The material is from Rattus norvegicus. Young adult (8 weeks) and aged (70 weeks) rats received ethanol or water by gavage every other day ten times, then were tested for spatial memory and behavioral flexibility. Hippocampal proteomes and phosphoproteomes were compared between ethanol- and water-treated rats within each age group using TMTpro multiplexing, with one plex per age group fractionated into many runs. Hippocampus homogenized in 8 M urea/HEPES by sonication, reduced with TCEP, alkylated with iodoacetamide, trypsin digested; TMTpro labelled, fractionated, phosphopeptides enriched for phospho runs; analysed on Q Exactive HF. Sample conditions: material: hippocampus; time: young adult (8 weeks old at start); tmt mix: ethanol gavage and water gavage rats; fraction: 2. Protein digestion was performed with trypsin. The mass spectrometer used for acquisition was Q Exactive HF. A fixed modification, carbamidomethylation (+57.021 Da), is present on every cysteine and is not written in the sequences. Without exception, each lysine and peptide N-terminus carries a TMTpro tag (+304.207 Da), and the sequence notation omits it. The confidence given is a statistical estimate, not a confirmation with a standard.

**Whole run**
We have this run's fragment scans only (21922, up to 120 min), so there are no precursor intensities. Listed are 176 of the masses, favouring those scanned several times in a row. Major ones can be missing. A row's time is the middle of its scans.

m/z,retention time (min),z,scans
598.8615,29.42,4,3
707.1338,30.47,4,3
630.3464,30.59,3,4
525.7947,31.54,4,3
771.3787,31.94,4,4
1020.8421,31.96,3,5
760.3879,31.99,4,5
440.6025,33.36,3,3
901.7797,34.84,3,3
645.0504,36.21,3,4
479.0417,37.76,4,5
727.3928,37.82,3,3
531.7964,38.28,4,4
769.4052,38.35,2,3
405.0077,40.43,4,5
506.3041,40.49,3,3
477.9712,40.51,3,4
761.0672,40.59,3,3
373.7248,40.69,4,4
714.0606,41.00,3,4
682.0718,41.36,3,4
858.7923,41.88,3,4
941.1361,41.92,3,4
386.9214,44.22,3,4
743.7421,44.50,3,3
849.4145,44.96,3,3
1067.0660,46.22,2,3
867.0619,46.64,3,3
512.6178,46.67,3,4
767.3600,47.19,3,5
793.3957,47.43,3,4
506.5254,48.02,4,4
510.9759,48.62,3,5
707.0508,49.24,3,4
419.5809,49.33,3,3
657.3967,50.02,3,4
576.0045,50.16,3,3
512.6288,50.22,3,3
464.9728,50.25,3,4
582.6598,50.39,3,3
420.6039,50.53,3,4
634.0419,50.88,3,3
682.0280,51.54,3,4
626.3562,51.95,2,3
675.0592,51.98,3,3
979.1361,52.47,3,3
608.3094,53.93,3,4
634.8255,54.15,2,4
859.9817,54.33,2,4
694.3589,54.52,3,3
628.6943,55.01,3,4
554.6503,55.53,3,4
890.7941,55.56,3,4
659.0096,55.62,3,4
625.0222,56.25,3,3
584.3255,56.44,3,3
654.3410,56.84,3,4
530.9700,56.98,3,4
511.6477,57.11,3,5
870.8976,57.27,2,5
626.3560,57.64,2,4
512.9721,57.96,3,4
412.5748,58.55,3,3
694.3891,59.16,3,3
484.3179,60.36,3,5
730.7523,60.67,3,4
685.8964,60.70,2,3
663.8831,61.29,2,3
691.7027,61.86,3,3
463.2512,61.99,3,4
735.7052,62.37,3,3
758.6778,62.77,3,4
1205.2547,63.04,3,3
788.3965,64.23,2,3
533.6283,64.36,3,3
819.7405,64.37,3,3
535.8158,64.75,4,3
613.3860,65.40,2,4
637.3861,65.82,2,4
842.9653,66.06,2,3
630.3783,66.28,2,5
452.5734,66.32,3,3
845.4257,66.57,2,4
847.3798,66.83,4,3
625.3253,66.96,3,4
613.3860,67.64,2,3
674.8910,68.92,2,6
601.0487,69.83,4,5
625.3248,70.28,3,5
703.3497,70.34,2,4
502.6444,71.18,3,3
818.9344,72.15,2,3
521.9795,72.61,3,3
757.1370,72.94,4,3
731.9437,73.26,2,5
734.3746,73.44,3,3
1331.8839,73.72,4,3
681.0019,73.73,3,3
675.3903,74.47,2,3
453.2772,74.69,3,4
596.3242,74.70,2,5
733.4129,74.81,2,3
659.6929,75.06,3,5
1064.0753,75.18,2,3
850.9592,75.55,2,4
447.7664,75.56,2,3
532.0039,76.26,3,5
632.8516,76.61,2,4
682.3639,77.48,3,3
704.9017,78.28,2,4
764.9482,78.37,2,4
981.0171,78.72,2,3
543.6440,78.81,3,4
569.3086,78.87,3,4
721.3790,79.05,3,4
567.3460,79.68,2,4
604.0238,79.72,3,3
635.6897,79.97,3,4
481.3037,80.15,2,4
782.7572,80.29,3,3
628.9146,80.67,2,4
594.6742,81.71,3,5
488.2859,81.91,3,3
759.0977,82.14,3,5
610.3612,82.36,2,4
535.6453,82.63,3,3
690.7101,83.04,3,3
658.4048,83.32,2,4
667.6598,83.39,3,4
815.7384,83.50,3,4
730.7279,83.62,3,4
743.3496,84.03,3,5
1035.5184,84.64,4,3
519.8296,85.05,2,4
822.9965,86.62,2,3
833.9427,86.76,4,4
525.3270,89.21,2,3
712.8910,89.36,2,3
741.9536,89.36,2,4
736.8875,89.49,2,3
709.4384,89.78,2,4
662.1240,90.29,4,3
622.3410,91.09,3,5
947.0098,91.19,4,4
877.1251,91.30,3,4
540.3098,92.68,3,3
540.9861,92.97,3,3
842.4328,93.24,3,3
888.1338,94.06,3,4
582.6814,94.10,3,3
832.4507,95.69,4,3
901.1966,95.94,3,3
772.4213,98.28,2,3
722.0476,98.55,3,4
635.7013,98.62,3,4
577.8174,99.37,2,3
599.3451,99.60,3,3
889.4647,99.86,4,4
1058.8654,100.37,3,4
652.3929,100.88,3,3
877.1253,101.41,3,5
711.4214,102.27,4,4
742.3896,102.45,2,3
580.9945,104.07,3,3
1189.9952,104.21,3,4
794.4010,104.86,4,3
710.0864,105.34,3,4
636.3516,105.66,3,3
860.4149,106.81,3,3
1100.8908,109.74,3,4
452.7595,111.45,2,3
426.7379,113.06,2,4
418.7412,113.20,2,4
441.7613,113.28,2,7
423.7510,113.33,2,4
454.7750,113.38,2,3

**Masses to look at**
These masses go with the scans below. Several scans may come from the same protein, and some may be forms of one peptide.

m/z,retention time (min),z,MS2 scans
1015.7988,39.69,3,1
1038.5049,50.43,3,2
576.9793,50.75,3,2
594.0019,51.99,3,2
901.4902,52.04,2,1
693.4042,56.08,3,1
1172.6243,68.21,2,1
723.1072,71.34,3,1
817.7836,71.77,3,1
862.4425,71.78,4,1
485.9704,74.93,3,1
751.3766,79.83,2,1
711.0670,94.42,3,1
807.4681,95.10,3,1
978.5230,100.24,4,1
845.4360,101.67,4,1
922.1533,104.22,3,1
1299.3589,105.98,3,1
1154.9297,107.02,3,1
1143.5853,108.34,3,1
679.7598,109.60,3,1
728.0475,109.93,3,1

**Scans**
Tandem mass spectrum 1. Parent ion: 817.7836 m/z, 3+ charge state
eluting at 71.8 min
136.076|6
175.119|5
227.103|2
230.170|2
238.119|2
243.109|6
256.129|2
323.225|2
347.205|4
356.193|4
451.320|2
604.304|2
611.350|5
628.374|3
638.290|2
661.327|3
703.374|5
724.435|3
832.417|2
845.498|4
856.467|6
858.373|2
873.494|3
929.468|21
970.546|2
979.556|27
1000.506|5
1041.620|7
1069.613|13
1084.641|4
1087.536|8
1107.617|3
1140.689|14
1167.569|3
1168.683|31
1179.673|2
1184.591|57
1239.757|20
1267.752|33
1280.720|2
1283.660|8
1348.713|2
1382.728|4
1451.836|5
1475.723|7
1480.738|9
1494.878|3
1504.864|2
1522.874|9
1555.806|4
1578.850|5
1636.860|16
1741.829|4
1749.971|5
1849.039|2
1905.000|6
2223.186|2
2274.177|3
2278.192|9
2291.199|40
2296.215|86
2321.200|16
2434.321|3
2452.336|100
Ranking:
- SRPPMPVVVPSAPEVQEATR: almost certain
Peak annotations:
m/z 175.119: y1
m/z 238.119: int PSA-H2O
m/z 256.129: int PSA
m/z 347.205: y3
m/z 604.304: y5
m/z 628.374: b3-NH3
m/z 703.374: y6
m/z 832.417: y7
m/z 845.498: a5
m/z 856.467: b5-NH3
m/z 873.494: b5
m/z 929.468: y8
m/z 970.546: b6
m/z 1000.506: y9
m/z 1041.620: a7
m/z 1069.613: b7
m/z 1087.536: y10
m/z 1140.689: a8
m/z 1167.569: y11-NH3
m/z 1168.683: b8
m/z 1184.591: y11
m/z 1239.757: a9
m/z 1267.752: b9
m/z 1283.660: y12
m/z 1382.728: y13
m/z 1451.836: b11
m/z 1494.878: a12
m/z 1504.864: b12-H2O
m/z 1522.874: b12
m/z 1578.850: y15

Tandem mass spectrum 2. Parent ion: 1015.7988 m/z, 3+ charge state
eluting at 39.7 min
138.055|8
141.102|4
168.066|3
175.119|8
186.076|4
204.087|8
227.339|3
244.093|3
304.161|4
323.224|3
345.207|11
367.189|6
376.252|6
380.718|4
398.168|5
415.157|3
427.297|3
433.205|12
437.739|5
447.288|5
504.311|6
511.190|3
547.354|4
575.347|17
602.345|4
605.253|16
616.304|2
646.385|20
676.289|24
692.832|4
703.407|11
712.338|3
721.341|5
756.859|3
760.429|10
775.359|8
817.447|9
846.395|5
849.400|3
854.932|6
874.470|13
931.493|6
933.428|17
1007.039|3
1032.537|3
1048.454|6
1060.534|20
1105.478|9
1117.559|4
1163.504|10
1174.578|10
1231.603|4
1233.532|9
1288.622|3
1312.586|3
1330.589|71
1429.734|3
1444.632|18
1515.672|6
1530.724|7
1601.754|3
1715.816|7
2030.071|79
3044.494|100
Ranking:
- AAGAAGGGGGEGGGGGGGAANPAGGDSAVAGDEER: almost certain
Peak annotations:
m/z 175.119: y1
m/z 244.093: int GGE
m/z 304.161: y2
m/z 376.252: b1
m/z 398.168: int PAGGD
m/z 433.205: y3
m/z 447.288: b2
m/z 504.311: b3
m/z 547.354: a4
m/z 575.347: b4
m/z 605.253: y5
m/z 646.385: b5
m/z 676.289: y6
m/z 703.407: b6
m/z 760.429: b7
m/z 775.359: y7
m/z 817.447: b8
m/z 846.395: y8
m/z 874.470: b9
m/z 931.493: b10
m/z 933.428: y9
m/z 1032.537: a11
m/z 1048.454: y10
m/z 1060.534: b11
m/z 1105.478: y11
m/z 1117.559: b12
m/z 1174.578: b13
m/z 1231.603: b14
m/z 1233.532: y13
m/z 1288.622: b15
m/z 1312.586: y14-H2O
m/z 1330.589: y14
m/z 1444.632: y15
m/z 1515.672: y16
m/z 1530.724: b19
m/z 1601.754: b20
m/z 1715.816: b21

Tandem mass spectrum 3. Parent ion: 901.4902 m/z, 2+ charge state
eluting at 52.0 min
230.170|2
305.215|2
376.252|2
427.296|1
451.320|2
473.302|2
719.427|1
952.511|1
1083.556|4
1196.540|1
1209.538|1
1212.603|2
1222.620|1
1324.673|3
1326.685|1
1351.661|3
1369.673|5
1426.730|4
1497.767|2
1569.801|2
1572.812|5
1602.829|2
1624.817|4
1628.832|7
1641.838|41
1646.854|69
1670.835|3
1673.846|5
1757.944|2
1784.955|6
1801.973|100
Ranking:
- ATLEMVNHEK + a sodium ion in place of a proton (+21.982 Da) (site open): about even
Peak annotations:
m/z 305.215: whole tag
m/z 376.252: b1
m/z 451.320: y1
m/z 719.427: b4
m/z 952.511: y5
m/z 1083.556: y6
m/z 1212.603: y7
m/z 1351.661: b9
m/z 1426.730: y9
m/z 1801.973: precursor

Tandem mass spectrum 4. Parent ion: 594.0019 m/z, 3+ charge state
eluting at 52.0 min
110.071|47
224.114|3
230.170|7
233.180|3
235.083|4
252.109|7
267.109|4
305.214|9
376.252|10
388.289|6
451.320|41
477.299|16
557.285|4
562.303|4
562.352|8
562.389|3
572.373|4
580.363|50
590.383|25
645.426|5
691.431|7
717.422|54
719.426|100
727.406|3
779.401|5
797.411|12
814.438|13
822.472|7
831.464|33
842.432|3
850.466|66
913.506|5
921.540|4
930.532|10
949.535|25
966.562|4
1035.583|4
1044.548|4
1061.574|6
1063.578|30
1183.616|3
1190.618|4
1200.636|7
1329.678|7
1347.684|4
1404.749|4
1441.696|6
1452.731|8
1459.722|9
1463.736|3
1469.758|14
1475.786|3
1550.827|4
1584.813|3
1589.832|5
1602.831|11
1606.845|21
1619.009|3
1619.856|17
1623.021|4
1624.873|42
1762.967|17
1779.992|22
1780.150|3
Ranking:
- ATLEMVNHEK: almost certain
Peak annotations:
m/z 110.071: imm. H
m/z 224.114: int NH-CO
m/z 252.109: int NH
m/z 267.109: int HE
m/z 305.214: whole tag
m/z 376.252: b1
m/z 451.320: y1
m/z 477.299: b2
m/z 562.352: y2-H2O
m/z 562.389: a3
m/z 572.373: b3-H2O
m/z 580.363: y2
m/z 590.383: b3
m/z 691.431: a4
m/z 717.422: y3
m/z 719.426: b4
m/z 814.438: y4-NH3
m/z 822.472: a5
m/z 831.464: y4
m/z 850.466: b5
m/z 913.506: y5-NH3
m/z 921.540: a6
m/z 930.532: y5
m/z 949.535: b6
m/z 1035.583: a7
m/z 1044.548: y6-NH3
m/z 1061.574: y6
m/z 1063.578: b7
m/z 1183.616: b8-NH3
m/z 1190.618: y7
m/z 1200.636: b8
m/z 1329.678: b9
m/z 1404.749: y9
m/z 1779.992: precursor

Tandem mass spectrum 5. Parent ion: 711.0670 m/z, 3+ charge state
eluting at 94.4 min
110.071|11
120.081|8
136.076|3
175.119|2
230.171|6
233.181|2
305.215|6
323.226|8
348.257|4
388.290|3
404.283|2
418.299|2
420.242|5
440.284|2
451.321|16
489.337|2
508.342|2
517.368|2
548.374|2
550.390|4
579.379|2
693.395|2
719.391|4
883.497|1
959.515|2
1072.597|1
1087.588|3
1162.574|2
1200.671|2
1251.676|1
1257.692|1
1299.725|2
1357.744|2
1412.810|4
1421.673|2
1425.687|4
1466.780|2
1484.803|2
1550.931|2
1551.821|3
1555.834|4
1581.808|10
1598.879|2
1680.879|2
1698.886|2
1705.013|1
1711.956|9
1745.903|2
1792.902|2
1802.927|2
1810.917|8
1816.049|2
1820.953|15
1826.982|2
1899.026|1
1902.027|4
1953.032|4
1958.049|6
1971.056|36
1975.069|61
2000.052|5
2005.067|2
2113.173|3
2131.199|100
Ranking: unassigned

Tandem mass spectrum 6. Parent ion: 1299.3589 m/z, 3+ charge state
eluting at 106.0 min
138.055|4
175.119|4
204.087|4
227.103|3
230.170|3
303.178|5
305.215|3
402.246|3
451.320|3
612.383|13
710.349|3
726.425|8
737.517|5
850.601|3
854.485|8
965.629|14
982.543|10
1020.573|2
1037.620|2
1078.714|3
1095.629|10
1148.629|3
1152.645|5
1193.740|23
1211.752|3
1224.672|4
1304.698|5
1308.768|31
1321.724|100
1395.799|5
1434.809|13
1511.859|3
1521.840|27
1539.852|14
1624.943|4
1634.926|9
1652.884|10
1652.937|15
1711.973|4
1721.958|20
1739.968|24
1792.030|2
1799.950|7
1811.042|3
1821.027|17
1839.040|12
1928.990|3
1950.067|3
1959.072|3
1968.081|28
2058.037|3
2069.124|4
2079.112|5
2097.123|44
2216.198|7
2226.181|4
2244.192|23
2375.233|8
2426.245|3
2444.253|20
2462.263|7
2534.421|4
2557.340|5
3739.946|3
Ranking:
- KLDLDN(+0.98)SGSLSVEEFMSLPELQQNPLVQR: almost certain
Peak annotations:
m/z 175.119: y1
m/z 227.103: int PE
m/z 303.178: y2
m/z 305.215: whole tag
m/z 402.246: y3
m/z 612.383: y5
m/z 710.349: int PELQQN
m/z 726.425: y6
m/z 737.517: b1
m/z 850.601: b2
m/z 854.485: y7
m/z 965.629: b3
m/z 982.543: y8
m/z 1078.714: b4
m/z 1095.629: y9
m/z 1193.740: b5
m/z 1224.672: y10
m/z 1304.698: y11-NH3
m/z 1308.768: b6
m/z 1321.724: y11
m/z 1395.799: b7
m/z 1434.809: y12
m/z 1511.859: a9
m/z 1521.840: y13
m/z 1539.852: b9
m/z 1624.943: a10
m/z 1634.926: b10-H2O
m/z 1652.884: y14
m/z 1652.937: b10
m/z 1711.973: a11
m/z 1721.958: b11-H2O
m/z 1739.968: b11
m/z 1799.950: y15
m/z 1811.042: a12
m/z 1821.027: b12-H2O
m/z 1839.040: b12
m/z 1928.990: y16
m/z 1950.067: b13-H2O
m/z 1968.081: b13
m/z 2058.037: y17
m/z 2069.124: a14
m/z 2079.112: b14-H2O
m/z 2097.123: b14
m/z 2216.198: a15
m/z 2226.181: b15-H2O
m/z 2244.192: b15
m/z 2375.233: b16
m/z 2426.245: y21-H2O
m/z 2444.253: y21
m/z 2462.263: b17
m/z 2557.340: b18-H2O

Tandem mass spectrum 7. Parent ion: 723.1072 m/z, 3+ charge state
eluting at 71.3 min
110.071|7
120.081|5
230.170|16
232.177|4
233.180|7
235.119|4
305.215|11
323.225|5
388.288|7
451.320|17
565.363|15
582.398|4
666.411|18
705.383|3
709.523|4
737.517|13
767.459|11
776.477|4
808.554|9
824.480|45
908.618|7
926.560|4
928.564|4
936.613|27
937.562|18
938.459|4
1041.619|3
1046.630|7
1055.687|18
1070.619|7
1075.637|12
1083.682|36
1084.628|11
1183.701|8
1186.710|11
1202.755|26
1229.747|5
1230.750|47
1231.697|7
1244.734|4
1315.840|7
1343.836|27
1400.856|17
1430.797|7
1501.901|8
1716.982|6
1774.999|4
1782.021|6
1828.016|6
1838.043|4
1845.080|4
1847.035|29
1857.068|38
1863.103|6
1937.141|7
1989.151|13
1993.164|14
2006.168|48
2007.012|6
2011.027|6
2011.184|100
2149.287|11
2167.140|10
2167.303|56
Ranking:
- KAQFFLGTTNK: almost certain
Peak annotations:
m/z 120.081: imm. F
m/z 305.215: whole tag
m/z 451.320: y1
m/z 565.363: y2
m/z 666.411: y3
m/z 709.523: a1
m/z 737.517: b1
m/z 767.459: y4
m/z 808.554: b2
m/z 824.480: y5
m/z 908.618: a3
m/z 936.613: b3
m/z 937.562: y6
m/z 1055.687: a4
m/z 1083.682: b4
m/z 1084.628: y7
m/z 1202.755: a5
m/z 1230.750: b5
m/z 1231.697: y8
m/z 1315.840: a6
m/z 1343.836: b6
m/z 1400.856: b7
m/z 1430.797: y10
m/z 1501.901: b8
m/z 1716.982: b10
m/z 2167.303: precursor

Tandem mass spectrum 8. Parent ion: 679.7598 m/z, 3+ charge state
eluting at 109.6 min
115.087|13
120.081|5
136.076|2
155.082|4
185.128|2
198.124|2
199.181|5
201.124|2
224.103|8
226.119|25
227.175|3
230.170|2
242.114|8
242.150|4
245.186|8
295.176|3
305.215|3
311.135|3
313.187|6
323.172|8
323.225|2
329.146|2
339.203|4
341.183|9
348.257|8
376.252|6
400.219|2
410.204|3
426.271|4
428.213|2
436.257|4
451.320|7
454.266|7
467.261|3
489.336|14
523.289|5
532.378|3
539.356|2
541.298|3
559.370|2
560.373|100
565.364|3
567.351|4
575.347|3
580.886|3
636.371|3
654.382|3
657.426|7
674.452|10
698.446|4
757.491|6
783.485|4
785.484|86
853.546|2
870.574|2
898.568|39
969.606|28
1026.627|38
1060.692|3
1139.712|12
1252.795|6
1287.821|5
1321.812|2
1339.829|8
Ranking:
- ALAPQLAGLLSPGSVLLL: almost certain
Peak annotations:
m/z 155.082: int PG
m/z 185.128: int LA
m/z 198.124: int PQ-CO
m/z 201.124: int LS
m/z 224.103: int SPG-H2O
m/z 226.119: int PQ
m/z 227.175: y2-H2O
m/z 242.114: int SPG
m/z 242.150: int QL
m/z 245.186: y2
m/z 305.215: whole tag
m/z 313.187: int QLA
m/z 329.146: int SPGS
m/z 339.203: int PQL
m/z 341.183: int PGSV
m/z 348.257: a1
m/z 376.252: b1
m/z 454.266: int PGSVL
m/z 467.261: int PQLAG
m/z 489.336: b2
m/z 532.378: a3
m/z 560.373: b3
m/z 567.351: int PGSVLL
m/z 657.426: b4
m/z 698.446: y7
m/z 757.491: a5
m/z 785.484: b5
m/z 870.574: a6
m/z 898.568: b6
m/z 969.606: b7
m/z 1026.627: b8
m/z 1139.712: b9
m/z 1252.795: b10
m/z 1321.812: b11-H2O
m/z 1339.829: b11

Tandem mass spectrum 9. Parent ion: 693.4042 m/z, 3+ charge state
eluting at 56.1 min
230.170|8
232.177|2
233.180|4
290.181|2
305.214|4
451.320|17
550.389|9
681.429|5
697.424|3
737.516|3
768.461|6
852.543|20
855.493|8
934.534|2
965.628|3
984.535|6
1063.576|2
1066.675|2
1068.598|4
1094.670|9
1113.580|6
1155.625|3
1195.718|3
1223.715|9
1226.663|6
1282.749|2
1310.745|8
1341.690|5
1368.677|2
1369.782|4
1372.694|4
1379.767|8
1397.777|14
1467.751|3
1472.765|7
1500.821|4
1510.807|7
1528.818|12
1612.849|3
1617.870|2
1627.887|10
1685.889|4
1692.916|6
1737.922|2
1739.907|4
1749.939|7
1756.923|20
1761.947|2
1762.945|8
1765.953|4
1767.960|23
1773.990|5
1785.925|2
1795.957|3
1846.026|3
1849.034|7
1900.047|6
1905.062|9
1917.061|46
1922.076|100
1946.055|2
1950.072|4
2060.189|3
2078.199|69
Ranking:
- KDIEESSMVK: almost certain
Peak annotations:
m/z 305.214: whole tag
m/z 451.320: y1
m/z 550.389: y2
m/z 681.429: y3
m/z 737.516: b1
m/z 768.461: y4
m/z 852.543: b2
m/z 855.493: y5
m/z 965.628: b3
m/z 984.535: y6
m/z 1066.675: a4
m/z 1094.670: b4
m/z 1113.580: y7
m/z 1195.718: a5
m/z 1223.715: b5
m/z 1226.663: y8
m/z 1282.749: a6
m/z 1310.745: b6
m/z 1341.690: y9
m/z 1369.782: a7
m/z 1379.767: b7-H2O
m/z 1397.777: b7
m/z 1500.821: a8
m/z 1510.807: b8-H2O
m/z 1528.818: b8
m/z 1627.887: b9
m/z 2078.199: precursor

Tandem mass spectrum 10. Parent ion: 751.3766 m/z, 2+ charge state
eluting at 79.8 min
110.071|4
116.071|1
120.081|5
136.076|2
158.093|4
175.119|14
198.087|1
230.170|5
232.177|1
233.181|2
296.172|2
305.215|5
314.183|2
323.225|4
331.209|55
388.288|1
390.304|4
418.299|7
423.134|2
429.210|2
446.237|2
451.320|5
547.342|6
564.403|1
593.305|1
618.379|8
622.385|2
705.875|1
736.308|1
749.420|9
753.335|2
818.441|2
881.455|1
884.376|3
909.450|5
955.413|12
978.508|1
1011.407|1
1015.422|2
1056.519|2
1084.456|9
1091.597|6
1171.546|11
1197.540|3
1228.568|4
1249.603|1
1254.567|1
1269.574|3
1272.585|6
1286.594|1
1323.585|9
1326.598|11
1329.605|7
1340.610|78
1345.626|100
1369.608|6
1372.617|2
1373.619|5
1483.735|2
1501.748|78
Ranking:
- LEAMCFDGVR: almost certain
Peak annotations:
m/z 120.081: imm. F
m/z 158.093: y1-NH3
m/z 175.119: y1
m/z 305.215: whole tag
m/z 314.183: y3-NH3
m/z 331.209: y3
m/z 390.304: a1
m/z 418.299: b1
m/z 423.134: int CFD
m/z 429.210: y4-NH3
m/z 446.237: y4
m/z 547.342: b2
m/z 593.305: y5
m/z 618.379: b3
m/z 736.308: y6-NH3
m/z 749.420: b4
m/z 753.335: y6
m/z 881.455: a5
m/z 884.376: y7
m/z 909.450: b5
m/z 955.413: y8
m/z 1056.519: b6
m/z 1084.456: y9
m/z 1171.546: b7
m/z 1228.568: b8
m/z 1501.748: precursor

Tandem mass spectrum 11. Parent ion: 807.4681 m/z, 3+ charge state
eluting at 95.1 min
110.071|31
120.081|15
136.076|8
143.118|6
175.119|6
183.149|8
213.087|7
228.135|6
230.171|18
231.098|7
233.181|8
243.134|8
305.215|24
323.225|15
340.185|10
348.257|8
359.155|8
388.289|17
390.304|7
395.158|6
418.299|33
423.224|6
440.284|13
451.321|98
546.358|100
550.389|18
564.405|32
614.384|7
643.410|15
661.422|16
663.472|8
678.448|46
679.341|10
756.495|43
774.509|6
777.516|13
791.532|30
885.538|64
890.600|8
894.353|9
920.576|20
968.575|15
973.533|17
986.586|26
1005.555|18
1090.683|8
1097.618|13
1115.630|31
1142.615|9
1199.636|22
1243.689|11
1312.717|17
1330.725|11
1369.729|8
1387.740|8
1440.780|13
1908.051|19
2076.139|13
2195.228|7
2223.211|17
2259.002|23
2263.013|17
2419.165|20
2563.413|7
Ranking:
- IQPLETEQSGLELNLK: almost certain
Peak annotations:
m/z 213.087: int ET-H2O
m/z 228.135: int LN
m/z 231.098: int ET
m/z 243.134: int LE
m/z 305.215: whole tag
m/z 340.185: int PLE
m/z 359.155: int TEQ
m/z 390.304: a1
m/z 418.299: b1
m/z 451.321: y1
m/z 546.358: b2
m/z 564.405: y2
m/z 643.410: b3
m/z 661.422: y3-NH3
m/z 678.448: y3
m/z 756.495: b4
m/z 774.509: y4-NH3
m/z 791.532: y4
m/z 885.538: b5
m/z 920.576: y5
m/z 968.575: b6-H2O
m/z 986.586: b6
m/z 1090.683: y7
m/z 1097.618: b7-H2O
m/z 1115.630: b7
m/z 1243.689: b8
m/z 1312.717: b9-H2O
m/z 1330.725: b9
m/z 1369.729: b10-H2O
m/z 1387.740: b10

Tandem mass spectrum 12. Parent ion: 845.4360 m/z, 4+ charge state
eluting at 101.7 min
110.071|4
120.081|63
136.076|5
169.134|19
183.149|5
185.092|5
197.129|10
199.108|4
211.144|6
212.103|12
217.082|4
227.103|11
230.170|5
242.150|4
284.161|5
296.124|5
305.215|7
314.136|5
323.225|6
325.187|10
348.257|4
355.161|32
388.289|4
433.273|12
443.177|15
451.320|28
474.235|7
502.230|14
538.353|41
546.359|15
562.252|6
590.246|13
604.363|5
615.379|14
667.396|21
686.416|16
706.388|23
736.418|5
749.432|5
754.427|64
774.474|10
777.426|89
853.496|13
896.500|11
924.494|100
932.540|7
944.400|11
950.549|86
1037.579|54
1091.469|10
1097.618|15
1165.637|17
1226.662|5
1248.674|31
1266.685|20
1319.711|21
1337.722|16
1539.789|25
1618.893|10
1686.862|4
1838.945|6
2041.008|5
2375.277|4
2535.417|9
Ranking: no confident match

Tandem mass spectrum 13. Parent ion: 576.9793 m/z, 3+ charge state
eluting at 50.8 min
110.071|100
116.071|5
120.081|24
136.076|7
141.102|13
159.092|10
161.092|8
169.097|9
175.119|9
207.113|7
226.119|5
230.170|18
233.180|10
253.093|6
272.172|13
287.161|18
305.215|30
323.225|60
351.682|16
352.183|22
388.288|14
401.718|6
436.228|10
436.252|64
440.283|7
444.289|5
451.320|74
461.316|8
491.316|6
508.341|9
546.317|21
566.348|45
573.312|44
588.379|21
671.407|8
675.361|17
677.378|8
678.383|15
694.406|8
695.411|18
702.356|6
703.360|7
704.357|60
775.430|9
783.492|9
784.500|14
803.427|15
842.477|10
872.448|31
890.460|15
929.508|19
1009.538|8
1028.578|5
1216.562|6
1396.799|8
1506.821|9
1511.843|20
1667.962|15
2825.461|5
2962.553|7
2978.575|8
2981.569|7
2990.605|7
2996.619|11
Ranking:
- MHEVSFQDK: almost certain
Peak annotations:
m/z 110.071: imm. H
m/z 120.081: imm. F
m/z 287.161: b2^2
m/z 305.215: whole tag
m/z 351.682: b3^2
m/z 436.252: b1
m/z 451.320: y1
m/z 566.348: y2
m/z 573.312: b2
m/z 677.378: y3-NH3
m/z 694.406: y3
m/z 702.356: b3

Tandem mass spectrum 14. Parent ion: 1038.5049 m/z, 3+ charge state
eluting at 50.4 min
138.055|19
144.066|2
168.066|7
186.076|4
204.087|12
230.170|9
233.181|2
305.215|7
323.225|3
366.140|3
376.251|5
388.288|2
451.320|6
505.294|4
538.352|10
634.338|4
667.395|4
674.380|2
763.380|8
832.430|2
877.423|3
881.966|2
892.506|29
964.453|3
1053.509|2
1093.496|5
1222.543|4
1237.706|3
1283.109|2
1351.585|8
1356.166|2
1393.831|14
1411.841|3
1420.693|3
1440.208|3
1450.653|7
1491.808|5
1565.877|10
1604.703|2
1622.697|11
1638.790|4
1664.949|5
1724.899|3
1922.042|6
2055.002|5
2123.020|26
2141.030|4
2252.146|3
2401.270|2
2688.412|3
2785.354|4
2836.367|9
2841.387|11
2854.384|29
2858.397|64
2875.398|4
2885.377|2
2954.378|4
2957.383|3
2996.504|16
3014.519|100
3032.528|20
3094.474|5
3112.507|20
Ranking:
- AEEEGGSEEEVGDKS(+79.97)PQESK: almost certain
Peak annotations:
m/z 305.215: whole tag
m/z 376.251: b1
m/z 451.320: y1
m/z 505.294: b2
m/z 538.352: y2
m/z 634.338: b3
m/z 667.395: y3
m/z 763.380: b4
m/z 832.430: y9^2
m/z 877.423: b6
m/z 881.966: y10^2
m/z 892.506: y5
m/z 964.453: b7
m/z 1093.496: b8
m/z 1222.543: b9
m/z 1283.109: b19-H3PO4^2
m/z 1351.585: b10
m/z 1393.831: y7-H3PO4
m/z 1450.653: b11
m/z 1491.808: y7
m/z 1565.877: y9-H3PO4
m/z 1604.703: b13-H2O
m/z 1622.697: b13
m/z 1664.949: y10-H3PO4
m/z 2055.002: b14

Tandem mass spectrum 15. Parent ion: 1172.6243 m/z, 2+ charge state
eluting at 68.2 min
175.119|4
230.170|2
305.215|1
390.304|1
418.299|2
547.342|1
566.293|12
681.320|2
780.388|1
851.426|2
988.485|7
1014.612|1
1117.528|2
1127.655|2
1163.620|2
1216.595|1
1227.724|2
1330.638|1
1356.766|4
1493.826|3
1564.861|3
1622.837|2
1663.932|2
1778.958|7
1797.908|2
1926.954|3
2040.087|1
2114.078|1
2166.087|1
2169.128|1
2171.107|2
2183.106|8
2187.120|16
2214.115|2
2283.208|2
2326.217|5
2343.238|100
Ranking: not identified

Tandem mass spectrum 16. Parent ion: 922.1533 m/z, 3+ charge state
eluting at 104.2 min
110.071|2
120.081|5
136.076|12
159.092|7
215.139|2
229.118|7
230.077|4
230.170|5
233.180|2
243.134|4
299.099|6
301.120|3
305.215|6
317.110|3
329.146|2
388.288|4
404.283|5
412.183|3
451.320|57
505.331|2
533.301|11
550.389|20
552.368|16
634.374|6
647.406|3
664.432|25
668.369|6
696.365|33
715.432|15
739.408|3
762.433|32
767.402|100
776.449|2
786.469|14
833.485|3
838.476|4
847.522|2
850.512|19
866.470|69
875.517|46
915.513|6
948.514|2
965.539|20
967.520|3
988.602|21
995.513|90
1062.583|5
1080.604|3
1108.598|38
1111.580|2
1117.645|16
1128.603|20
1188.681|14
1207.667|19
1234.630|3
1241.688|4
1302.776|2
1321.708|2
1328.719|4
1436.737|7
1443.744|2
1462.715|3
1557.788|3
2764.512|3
Ranking:
- GGNYAVELVNDSLYDWNVK: almost certain
Peak annotations:
m/z 136.076: imm. Y
m/z 159.092: imm. W
m/z 215.139: int EL-CO
m/z 229.118: int VE
m/z 230.077: int ND
m/z 243.134: int EL
m/z 299.099: int NDS-H2O
m/z 305.215: whole tag
m/z 317.110: int NDS
m/z 329.146: int VND
m/z 451.320: y1
m/z 533.301: b3
m/z 550.389: y2
m/z 647.406: y3-NH3
m/z 664.432: y3
m/z 668.369: a4
m/z 696.365: b4
m/z 739.408: a5
m/z 767.402: b5
m/z 833.485: y4-NH3
m/z 838.476: a6
m/z 850.512: y4
m/z 866.470: b6
m/z 948.514: y5-NH3
m/z 965.539: y5
m/z 967.520: a7
m/z 995.513: b7
m/z 1080.604: a8
m/z 1108.598: b8
m/z 1111.580: y6-NH3
m/z 1128.603: y6
m/z 1207.667: b9
m/z 1241.688: y7
m/z 1321.708: b10
m/z 1328.719: y8
m/z 1436.737: b11
m/z 1443.744: y9
m/z 1557.788: y10

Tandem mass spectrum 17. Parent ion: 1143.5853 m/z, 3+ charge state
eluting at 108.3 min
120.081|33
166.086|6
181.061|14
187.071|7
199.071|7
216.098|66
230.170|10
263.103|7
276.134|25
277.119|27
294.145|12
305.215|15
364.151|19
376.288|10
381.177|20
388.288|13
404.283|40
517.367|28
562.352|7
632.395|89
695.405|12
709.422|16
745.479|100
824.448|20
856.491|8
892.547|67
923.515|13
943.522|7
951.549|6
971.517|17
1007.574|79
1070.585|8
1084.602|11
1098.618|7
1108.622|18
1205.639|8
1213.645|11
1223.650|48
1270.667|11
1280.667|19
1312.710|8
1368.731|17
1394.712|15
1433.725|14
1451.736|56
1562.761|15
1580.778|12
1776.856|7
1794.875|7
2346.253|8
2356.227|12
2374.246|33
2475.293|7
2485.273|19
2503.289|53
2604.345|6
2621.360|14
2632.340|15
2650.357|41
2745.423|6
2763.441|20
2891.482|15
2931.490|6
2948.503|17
Ranking:
- VIDIFDTDGNGEVDFKEFIEGVSQF: almost certain
Peak annotations:
m/z 120.081: imm. F
m/z 166.086: y1
m/z 187.071: int GE
m/z 216.098: int SQ
m/z 263.103: int FD
m/z 276.134: y2-H2O
m/z 277.119: y2-NH3
m/z 294.145: y2
m/z 305.215: whole tag
m/z 364.151: y3-NH3
m/z 376.288: a1
m/z 381.177: y3
m/z 404.283: b1
m/z 517.367: b2
m/z 562.352: int KE
m/z 632.395: b3
m/z 695.405: int DFK
m/z 709.422: int FKE
m/z 745.479: b4
m/z 824.448: int DFKE
m/z 856.491: int FKEF
m/z 892.547: b5
m/z 1007.574: b6
m/z 1108.622: b7
m/z 1205.639: b8-H2O
m/z 1223.650: b8
m/z 1280.667: b9
m/z 1394.712: b10
m/z 1433.725: b11-H2O
m/z 1451.736: b11
m/z 1562.761: b12-H2O
m/z 1580.778: b12
m/z 1776.856: b14-H2O
m/z 1794.875: b14
m/z 2346.253: a16
m/z 2356.227: b16-H2O
m/z 2374.246: b16
m/z 2475.293: a17
m/z 2485.273: b17-H2O
m/z 2503.289: b17
m/z 2632.340: b18-H2O
m/z 2650.357: b18
m/z 2745.423: b19-H2O
m/z 2763.441: b19
m/z 2931.490: b21-H2O

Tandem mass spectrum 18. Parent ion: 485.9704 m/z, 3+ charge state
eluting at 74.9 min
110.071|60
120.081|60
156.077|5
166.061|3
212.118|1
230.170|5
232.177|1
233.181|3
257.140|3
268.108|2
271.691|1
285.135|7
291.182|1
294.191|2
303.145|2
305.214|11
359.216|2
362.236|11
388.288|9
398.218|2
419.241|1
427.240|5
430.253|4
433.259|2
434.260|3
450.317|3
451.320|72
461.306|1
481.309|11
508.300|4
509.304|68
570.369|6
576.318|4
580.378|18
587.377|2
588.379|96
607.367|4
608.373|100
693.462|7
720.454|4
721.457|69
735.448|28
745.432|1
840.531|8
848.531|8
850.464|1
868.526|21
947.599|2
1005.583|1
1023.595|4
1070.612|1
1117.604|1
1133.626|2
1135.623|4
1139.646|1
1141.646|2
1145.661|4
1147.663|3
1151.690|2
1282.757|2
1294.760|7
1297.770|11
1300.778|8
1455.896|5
Ranking:
- GFVLFHK: almost certain
Peak annotations:
m/z 110.071: imm. H
m/z 120.081: imm. F
m/z 257.140: int FH-CO
m/z 285.135: int FH
m/z 305.214: whole tag
m/z 362.236: b1
m/z 398.218: int LFH
m/z 451.320: y1
m/z 481.309: a2
m/z 509.304: b2
m/z 570.369: y2-H2O
m/z 580.378: a3
m/z 588.379: y2
m/z 608.373: b3
m/z 693.462: a4
m/z 721.457: b4
m/z 735.448: y3
m/z 840.531: a5
m/z 848.531: y4
m/z 868.526: b5
m/z 947.599: y5
m/z 1005.583: b6
m/z 1455.896: precursor

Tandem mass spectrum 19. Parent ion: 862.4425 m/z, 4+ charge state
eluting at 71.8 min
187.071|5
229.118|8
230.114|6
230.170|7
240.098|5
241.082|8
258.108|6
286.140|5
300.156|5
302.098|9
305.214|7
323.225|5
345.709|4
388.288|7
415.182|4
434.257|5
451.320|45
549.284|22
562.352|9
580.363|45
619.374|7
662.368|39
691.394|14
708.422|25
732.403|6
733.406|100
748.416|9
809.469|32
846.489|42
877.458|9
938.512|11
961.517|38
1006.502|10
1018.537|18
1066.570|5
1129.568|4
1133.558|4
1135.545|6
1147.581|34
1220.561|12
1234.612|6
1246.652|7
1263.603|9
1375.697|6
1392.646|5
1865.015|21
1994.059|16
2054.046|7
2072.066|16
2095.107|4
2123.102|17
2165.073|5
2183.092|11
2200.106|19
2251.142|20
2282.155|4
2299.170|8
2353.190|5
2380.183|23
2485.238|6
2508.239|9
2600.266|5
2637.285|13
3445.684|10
Ranking:
- EDIAIN(+0.98)GEVEGKEEEEQETQEK: almost certain
Peak annotations:
m/z 187.071: int GE
m/z 229.118: int DI
m/z 230.114: int TQ
m/z 240.098: int EQ-H2O
m/z 258.108: int EQ
m/z 286.140: int IN(+0.98)G
m/z 300.156: int DIA
m/z 302.098: int N(+0.98)GE
m/z 305.214: whole tag
m/z 345.709: y3-H2O^2
m/z 415.182: int IN(+0.98)GE
m/z 434.257: b1
m/z 451.320: y1
m/z 549.284: b2
m/z 562.352: y2-H2O
m/z 580.363: y2
m/z 619.374: int EGK
m/z 662.368: b3
m/z 691.394: y3-NH3
m/z 708.422: y3
m/z 733.406: b4
m/z 748.416: int EGKE
m/z 809.469: y4
m/z 846.489: b5
m/z 938.512: y5
m/z 961.517: b6
m/z 1018.537: b7
m/z 1066.570: y6
m/z 1129.568: b8-H2O
m/z 1147.581: b8
m/z 1234.612: y16-H2O^2
m/z 1246.652: b9
m/z 1375.697: b10
m/z 1865.015: b12
m/z 1994.059: b13
m/z 2054.046: y12-H2O
m/z 2072.066: y12
m/z 2095.107: a14
m/z 2123.102: b14
m/z 2183.092: y13-H2O
m/z 2282.155: y14-H2O

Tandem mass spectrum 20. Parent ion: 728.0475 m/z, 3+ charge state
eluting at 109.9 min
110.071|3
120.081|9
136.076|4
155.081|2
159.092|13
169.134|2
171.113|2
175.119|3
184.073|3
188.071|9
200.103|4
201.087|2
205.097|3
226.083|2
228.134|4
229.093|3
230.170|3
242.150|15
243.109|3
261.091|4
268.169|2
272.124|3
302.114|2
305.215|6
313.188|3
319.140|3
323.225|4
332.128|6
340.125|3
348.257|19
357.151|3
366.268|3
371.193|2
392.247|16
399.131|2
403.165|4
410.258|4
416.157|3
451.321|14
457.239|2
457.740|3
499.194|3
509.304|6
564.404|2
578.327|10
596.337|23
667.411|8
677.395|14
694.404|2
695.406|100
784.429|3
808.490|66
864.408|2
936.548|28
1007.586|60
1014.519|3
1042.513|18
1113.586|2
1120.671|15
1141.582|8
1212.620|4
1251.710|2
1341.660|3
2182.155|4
Ranking:
- GFSVLQAIMEAAVQNNW: almost certain
Peak annotations:
m/z 120.081: imm. F
m/z 159.092: imm. W
m/z 171.113: int AV
m/z 200.103: int QA
m/z 201.087: int EA
m/z 205.097: y1
m/z 228.134: int VQ
m/z 229.093: int NN
m/z 242.150: int LQ
m/z 243.109: int QN
m/z 261.091: int ME
m/z 272.124: int EAA
m/z 302.114: y2-NH3
m/z 305.215: whole tag
m/z 313.188: int LQA
m/z 319.140: y2
m/z 332.128: int MEA
m/z 357.151: int QNN
m/z 371.193: int EAAV
m/z 403.165: int MEAA
m/z 416.157: y3-NH3
m/z 509.304: b2
m/z 578.327: b3-H2O
m/z 596.337: b3
m/z 667.411: a4
m/z 677.395: b4-H2O
m/z 695.406: b4
m/z 808.490: b5
m/z 936.548: b6
m/z 1007.586: b7
m/z 1120.671: b8
m/z 1251.710: b9

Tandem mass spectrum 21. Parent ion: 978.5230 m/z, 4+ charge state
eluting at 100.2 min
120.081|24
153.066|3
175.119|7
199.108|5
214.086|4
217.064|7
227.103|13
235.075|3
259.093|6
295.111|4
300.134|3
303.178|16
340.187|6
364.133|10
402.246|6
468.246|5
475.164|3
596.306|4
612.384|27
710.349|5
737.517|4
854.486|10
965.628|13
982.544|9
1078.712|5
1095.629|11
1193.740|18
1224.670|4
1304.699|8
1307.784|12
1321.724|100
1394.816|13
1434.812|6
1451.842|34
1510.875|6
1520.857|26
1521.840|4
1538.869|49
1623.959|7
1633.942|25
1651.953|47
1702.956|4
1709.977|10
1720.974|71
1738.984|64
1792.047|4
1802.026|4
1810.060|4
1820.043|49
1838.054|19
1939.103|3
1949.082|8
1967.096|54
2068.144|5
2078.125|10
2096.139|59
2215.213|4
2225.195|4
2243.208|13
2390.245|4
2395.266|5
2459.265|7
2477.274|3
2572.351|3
Compared with scan 6, the neutral mass is about 15.01 Da heavier. Shared peaks include scan 6's y5, y7, y8, y9, y10, y11, y12 and y13. Shifted by that mass: scan 6's b16 to 2390.245, b17 to 2477.274.
Ranking:
- KLDLDNSGSLSVEEFM(+15.99)SLPELQQNPLVQR: almost certain
Peak annotations:
m/z 120.081: imm. F
m/z 175.119: y1
m/z 199.108: int PE-CO
m/z 217.064: int M(+15.99)S-H2O
m/z 227.103: int PE
m/z 235.075: int M(+15.99)S
m/z 259.093: int EE
m/z 295.111: int FM(+15.99)
m/z 303.178: y2
m/z 340.187: int LPE
m/z 402.246: y3
m/z 468.246: int PELQ
m/z 596.306: int PELQQ
m/z 612.384: y5
m/z 710.349: int PELQQN
m/z 737.517: b1
m/z 854.486: y7
m/z 965.628: b3
m/z 982.544: y8
m/z 1078.712: b4
m/z 1095.629: y9
m/z 1193.740: b5
m/z 1224.670: y10
m/z 1304.699: y11-NH3
m/z 1307.784: b6
m/z 1321.724: y11
m/z 1394.816: b7
m/z 1434.812: y12
m/z 1451.842: b8
m/z 1510.875: a9
m/z 1520.857: b9-H2O
m/z 1521.840: y13
m/z 1538.869: b9
m/z 1623.959: a10
m/z 1633.942: b10-H2O
m/z 1651.953: b10
m/z 1720.974: b11-H2O
m/z 1738.984: b11
m/z 1810.060: a12
m/z 1820.043: b12-H2O
m/z 1838.054: b12
m/z 1939.103: a13
m/z 1949.082: b13-H2O
m/z 1967.096: b13
m/z 2068.144: a14
m/z 2078.125: b14-H2O
m/z 2096.139: b14
m/z 2215.213: a15
m/z 2225.195: b15-H2O
m/z 2243.208: b15
m/z 2390.245: b16
m/z 2459.265: b17-H2O
m/z 2477.274: b17
m/z 2572.351: b18-H2O

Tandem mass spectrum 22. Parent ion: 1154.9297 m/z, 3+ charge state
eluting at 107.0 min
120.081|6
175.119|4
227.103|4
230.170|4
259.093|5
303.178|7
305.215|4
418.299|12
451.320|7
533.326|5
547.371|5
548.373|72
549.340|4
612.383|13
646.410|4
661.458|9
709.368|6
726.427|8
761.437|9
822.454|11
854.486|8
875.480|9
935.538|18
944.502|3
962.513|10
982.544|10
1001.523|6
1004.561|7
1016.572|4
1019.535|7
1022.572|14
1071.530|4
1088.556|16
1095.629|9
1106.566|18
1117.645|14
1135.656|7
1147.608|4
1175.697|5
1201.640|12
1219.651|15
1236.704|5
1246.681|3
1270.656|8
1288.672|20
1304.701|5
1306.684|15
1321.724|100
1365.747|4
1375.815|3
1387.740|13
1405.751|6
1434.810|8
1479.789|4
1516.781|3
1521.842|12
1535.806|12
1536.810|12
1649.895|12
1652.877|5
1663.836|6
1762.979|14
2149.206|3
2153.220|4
Relative to scan 6, the neutral mass is about 433.29 Da lighter. Shared peaks include that scan's y6, y7, y8, y9, y11, y12, y13 and y14. Shifted by that mass: scan 6's b6 to 875.480 (b5 here), b7 to 962.513 (b6 here), b9 to 1106.566 (b8 here), b10 to 1219.651 (b9 here), b11 to 1306.684 (b10 here).
Ranking:
- LDLDNSGSLSVEEFMSLPELQQNPLVQR: almost certain
Peak annotations:
m/z 120.081: imm. F
m/z 175.119: y1
m/z 227.103: int PE
m/z 259.093: int EE
m/z 303.178: y2
m/z 305.215: whole tag
m/z 418.299: b1
m/z 533.326: b2
m/z 612.383: y5
m/z 646.410: b3
m/z 726.427: y6
m/z 761.437: b4
m/z 854.486: y7
m/z 875.480: b5
m/z 944.502: b6-H2O
m/z 962.513: b6
m/z 982.544: y8
m/z 1001.523: b7-H2O
m/z 1019.535: b7
m/z 1088.556: b8-H2O
m/z 1095.629: y9
m/z 1106.566: b8
m/z 1201.640: b9-H2O
m/z 1219.651: b9
m/z 1288.672: b10-H2O
m/z 1304.701: y11-NH3
m/z 1306.684: b10
m/z 1321.724: y11
m/z 1387.740: b11-H2O
m/z 1405.751: b11
m/z 1434.810: y12
m/z 1516.781: b12-H2O
m/z 1521.842: y13
m/z 1652.877: y14
m/z 1663.836: b13

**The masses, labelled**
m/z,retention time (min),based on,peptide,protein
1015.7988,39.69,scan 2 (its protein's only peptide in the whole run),AAGAAGGGGGEGGGGGGGAANPAGGDSAVAGDEER,Kcnq3 (rests on one peptide)
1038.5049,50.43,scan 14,AEEEGGSEEEVGDKS(+79.97)PQESK,Nefm
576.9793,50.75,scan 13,MHEVSFQDK,Kif5c
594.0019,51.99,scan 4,ATLEMVNHEK,Nefm
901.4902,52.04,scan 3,ATLEMVNHEK with a sodium ion in place of a proton (+21.982 Da) (unlocalised) (only a guess),"Nefm, if the peptide is right"
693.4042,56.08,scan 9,KDIEESSMVK,Nefm
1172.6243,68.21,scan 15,unassigned,-
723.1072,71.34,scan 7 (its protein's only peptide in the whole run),KAQFFLGTTNK,Armc1 (rests on one peptide)
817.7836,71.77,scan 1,SRPPMPVVVPSAPEVQEATR,Neo1
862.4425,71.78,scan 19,EDIAIN(+0.98)GEVEGKEEEEQETQEK,Nefm
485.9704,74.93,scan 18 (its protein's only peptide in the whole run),GFVLFHK,Ntrk2 (rests on one peptide)
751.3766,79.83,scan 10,LEAMCFDGVR,Eif1a
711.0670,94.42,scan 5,unassigned,-
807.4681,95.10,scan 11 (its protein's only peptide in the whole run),IQPLETEQSGLELNLK,Dync2h1 (rests on one peptide)
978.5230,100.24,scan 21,KLDLDNSGSLSVEEFM(+15.99)SLPELQQNPLVQR,Ppp3r1
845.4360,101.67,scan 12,unassigned,-
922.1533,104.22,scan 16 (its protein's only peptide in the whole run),GGNYAVELVNDSLYDWNVK,Ube2q1 (rests on one peptide)
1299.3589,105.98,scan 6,KLDLDN(+0.98)SGSLSVEEFMSLPELQQNPLVQR,Ppp3r1
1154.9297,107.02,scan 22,LDLDNSGSLSVEEFMSLPELQQNPLVQR,Ppp3r1
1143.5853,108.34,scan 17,VIDIFDTDGNGEVDFKEFIEGVSQF,Ppp3r1
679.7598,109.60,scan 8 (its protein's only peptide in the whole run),ALAPQLAGLLSPGSVLLL,Spr (rests on one peptide)
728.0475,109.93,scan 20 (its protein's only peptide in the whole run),GFSVLQAIMEAAVQNNW,Gria3 (rests on one peptide)

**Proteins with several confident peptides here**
- Scans 4, 9, 14 and 19: 4 peptides of Neurofilament medium polypeptide (Nefm, P12839). These scans cover residues 158-167, 207-216, 707-726 and 728-749 of its 846 residues. Scan 3 may belong here too.
- Scans 6, 17, 21 and 22: 3 peptides of Calcineurin subunit B type 1 (Ppp3r1, P63100). These scans cover residues 29-82 of its 170 residues.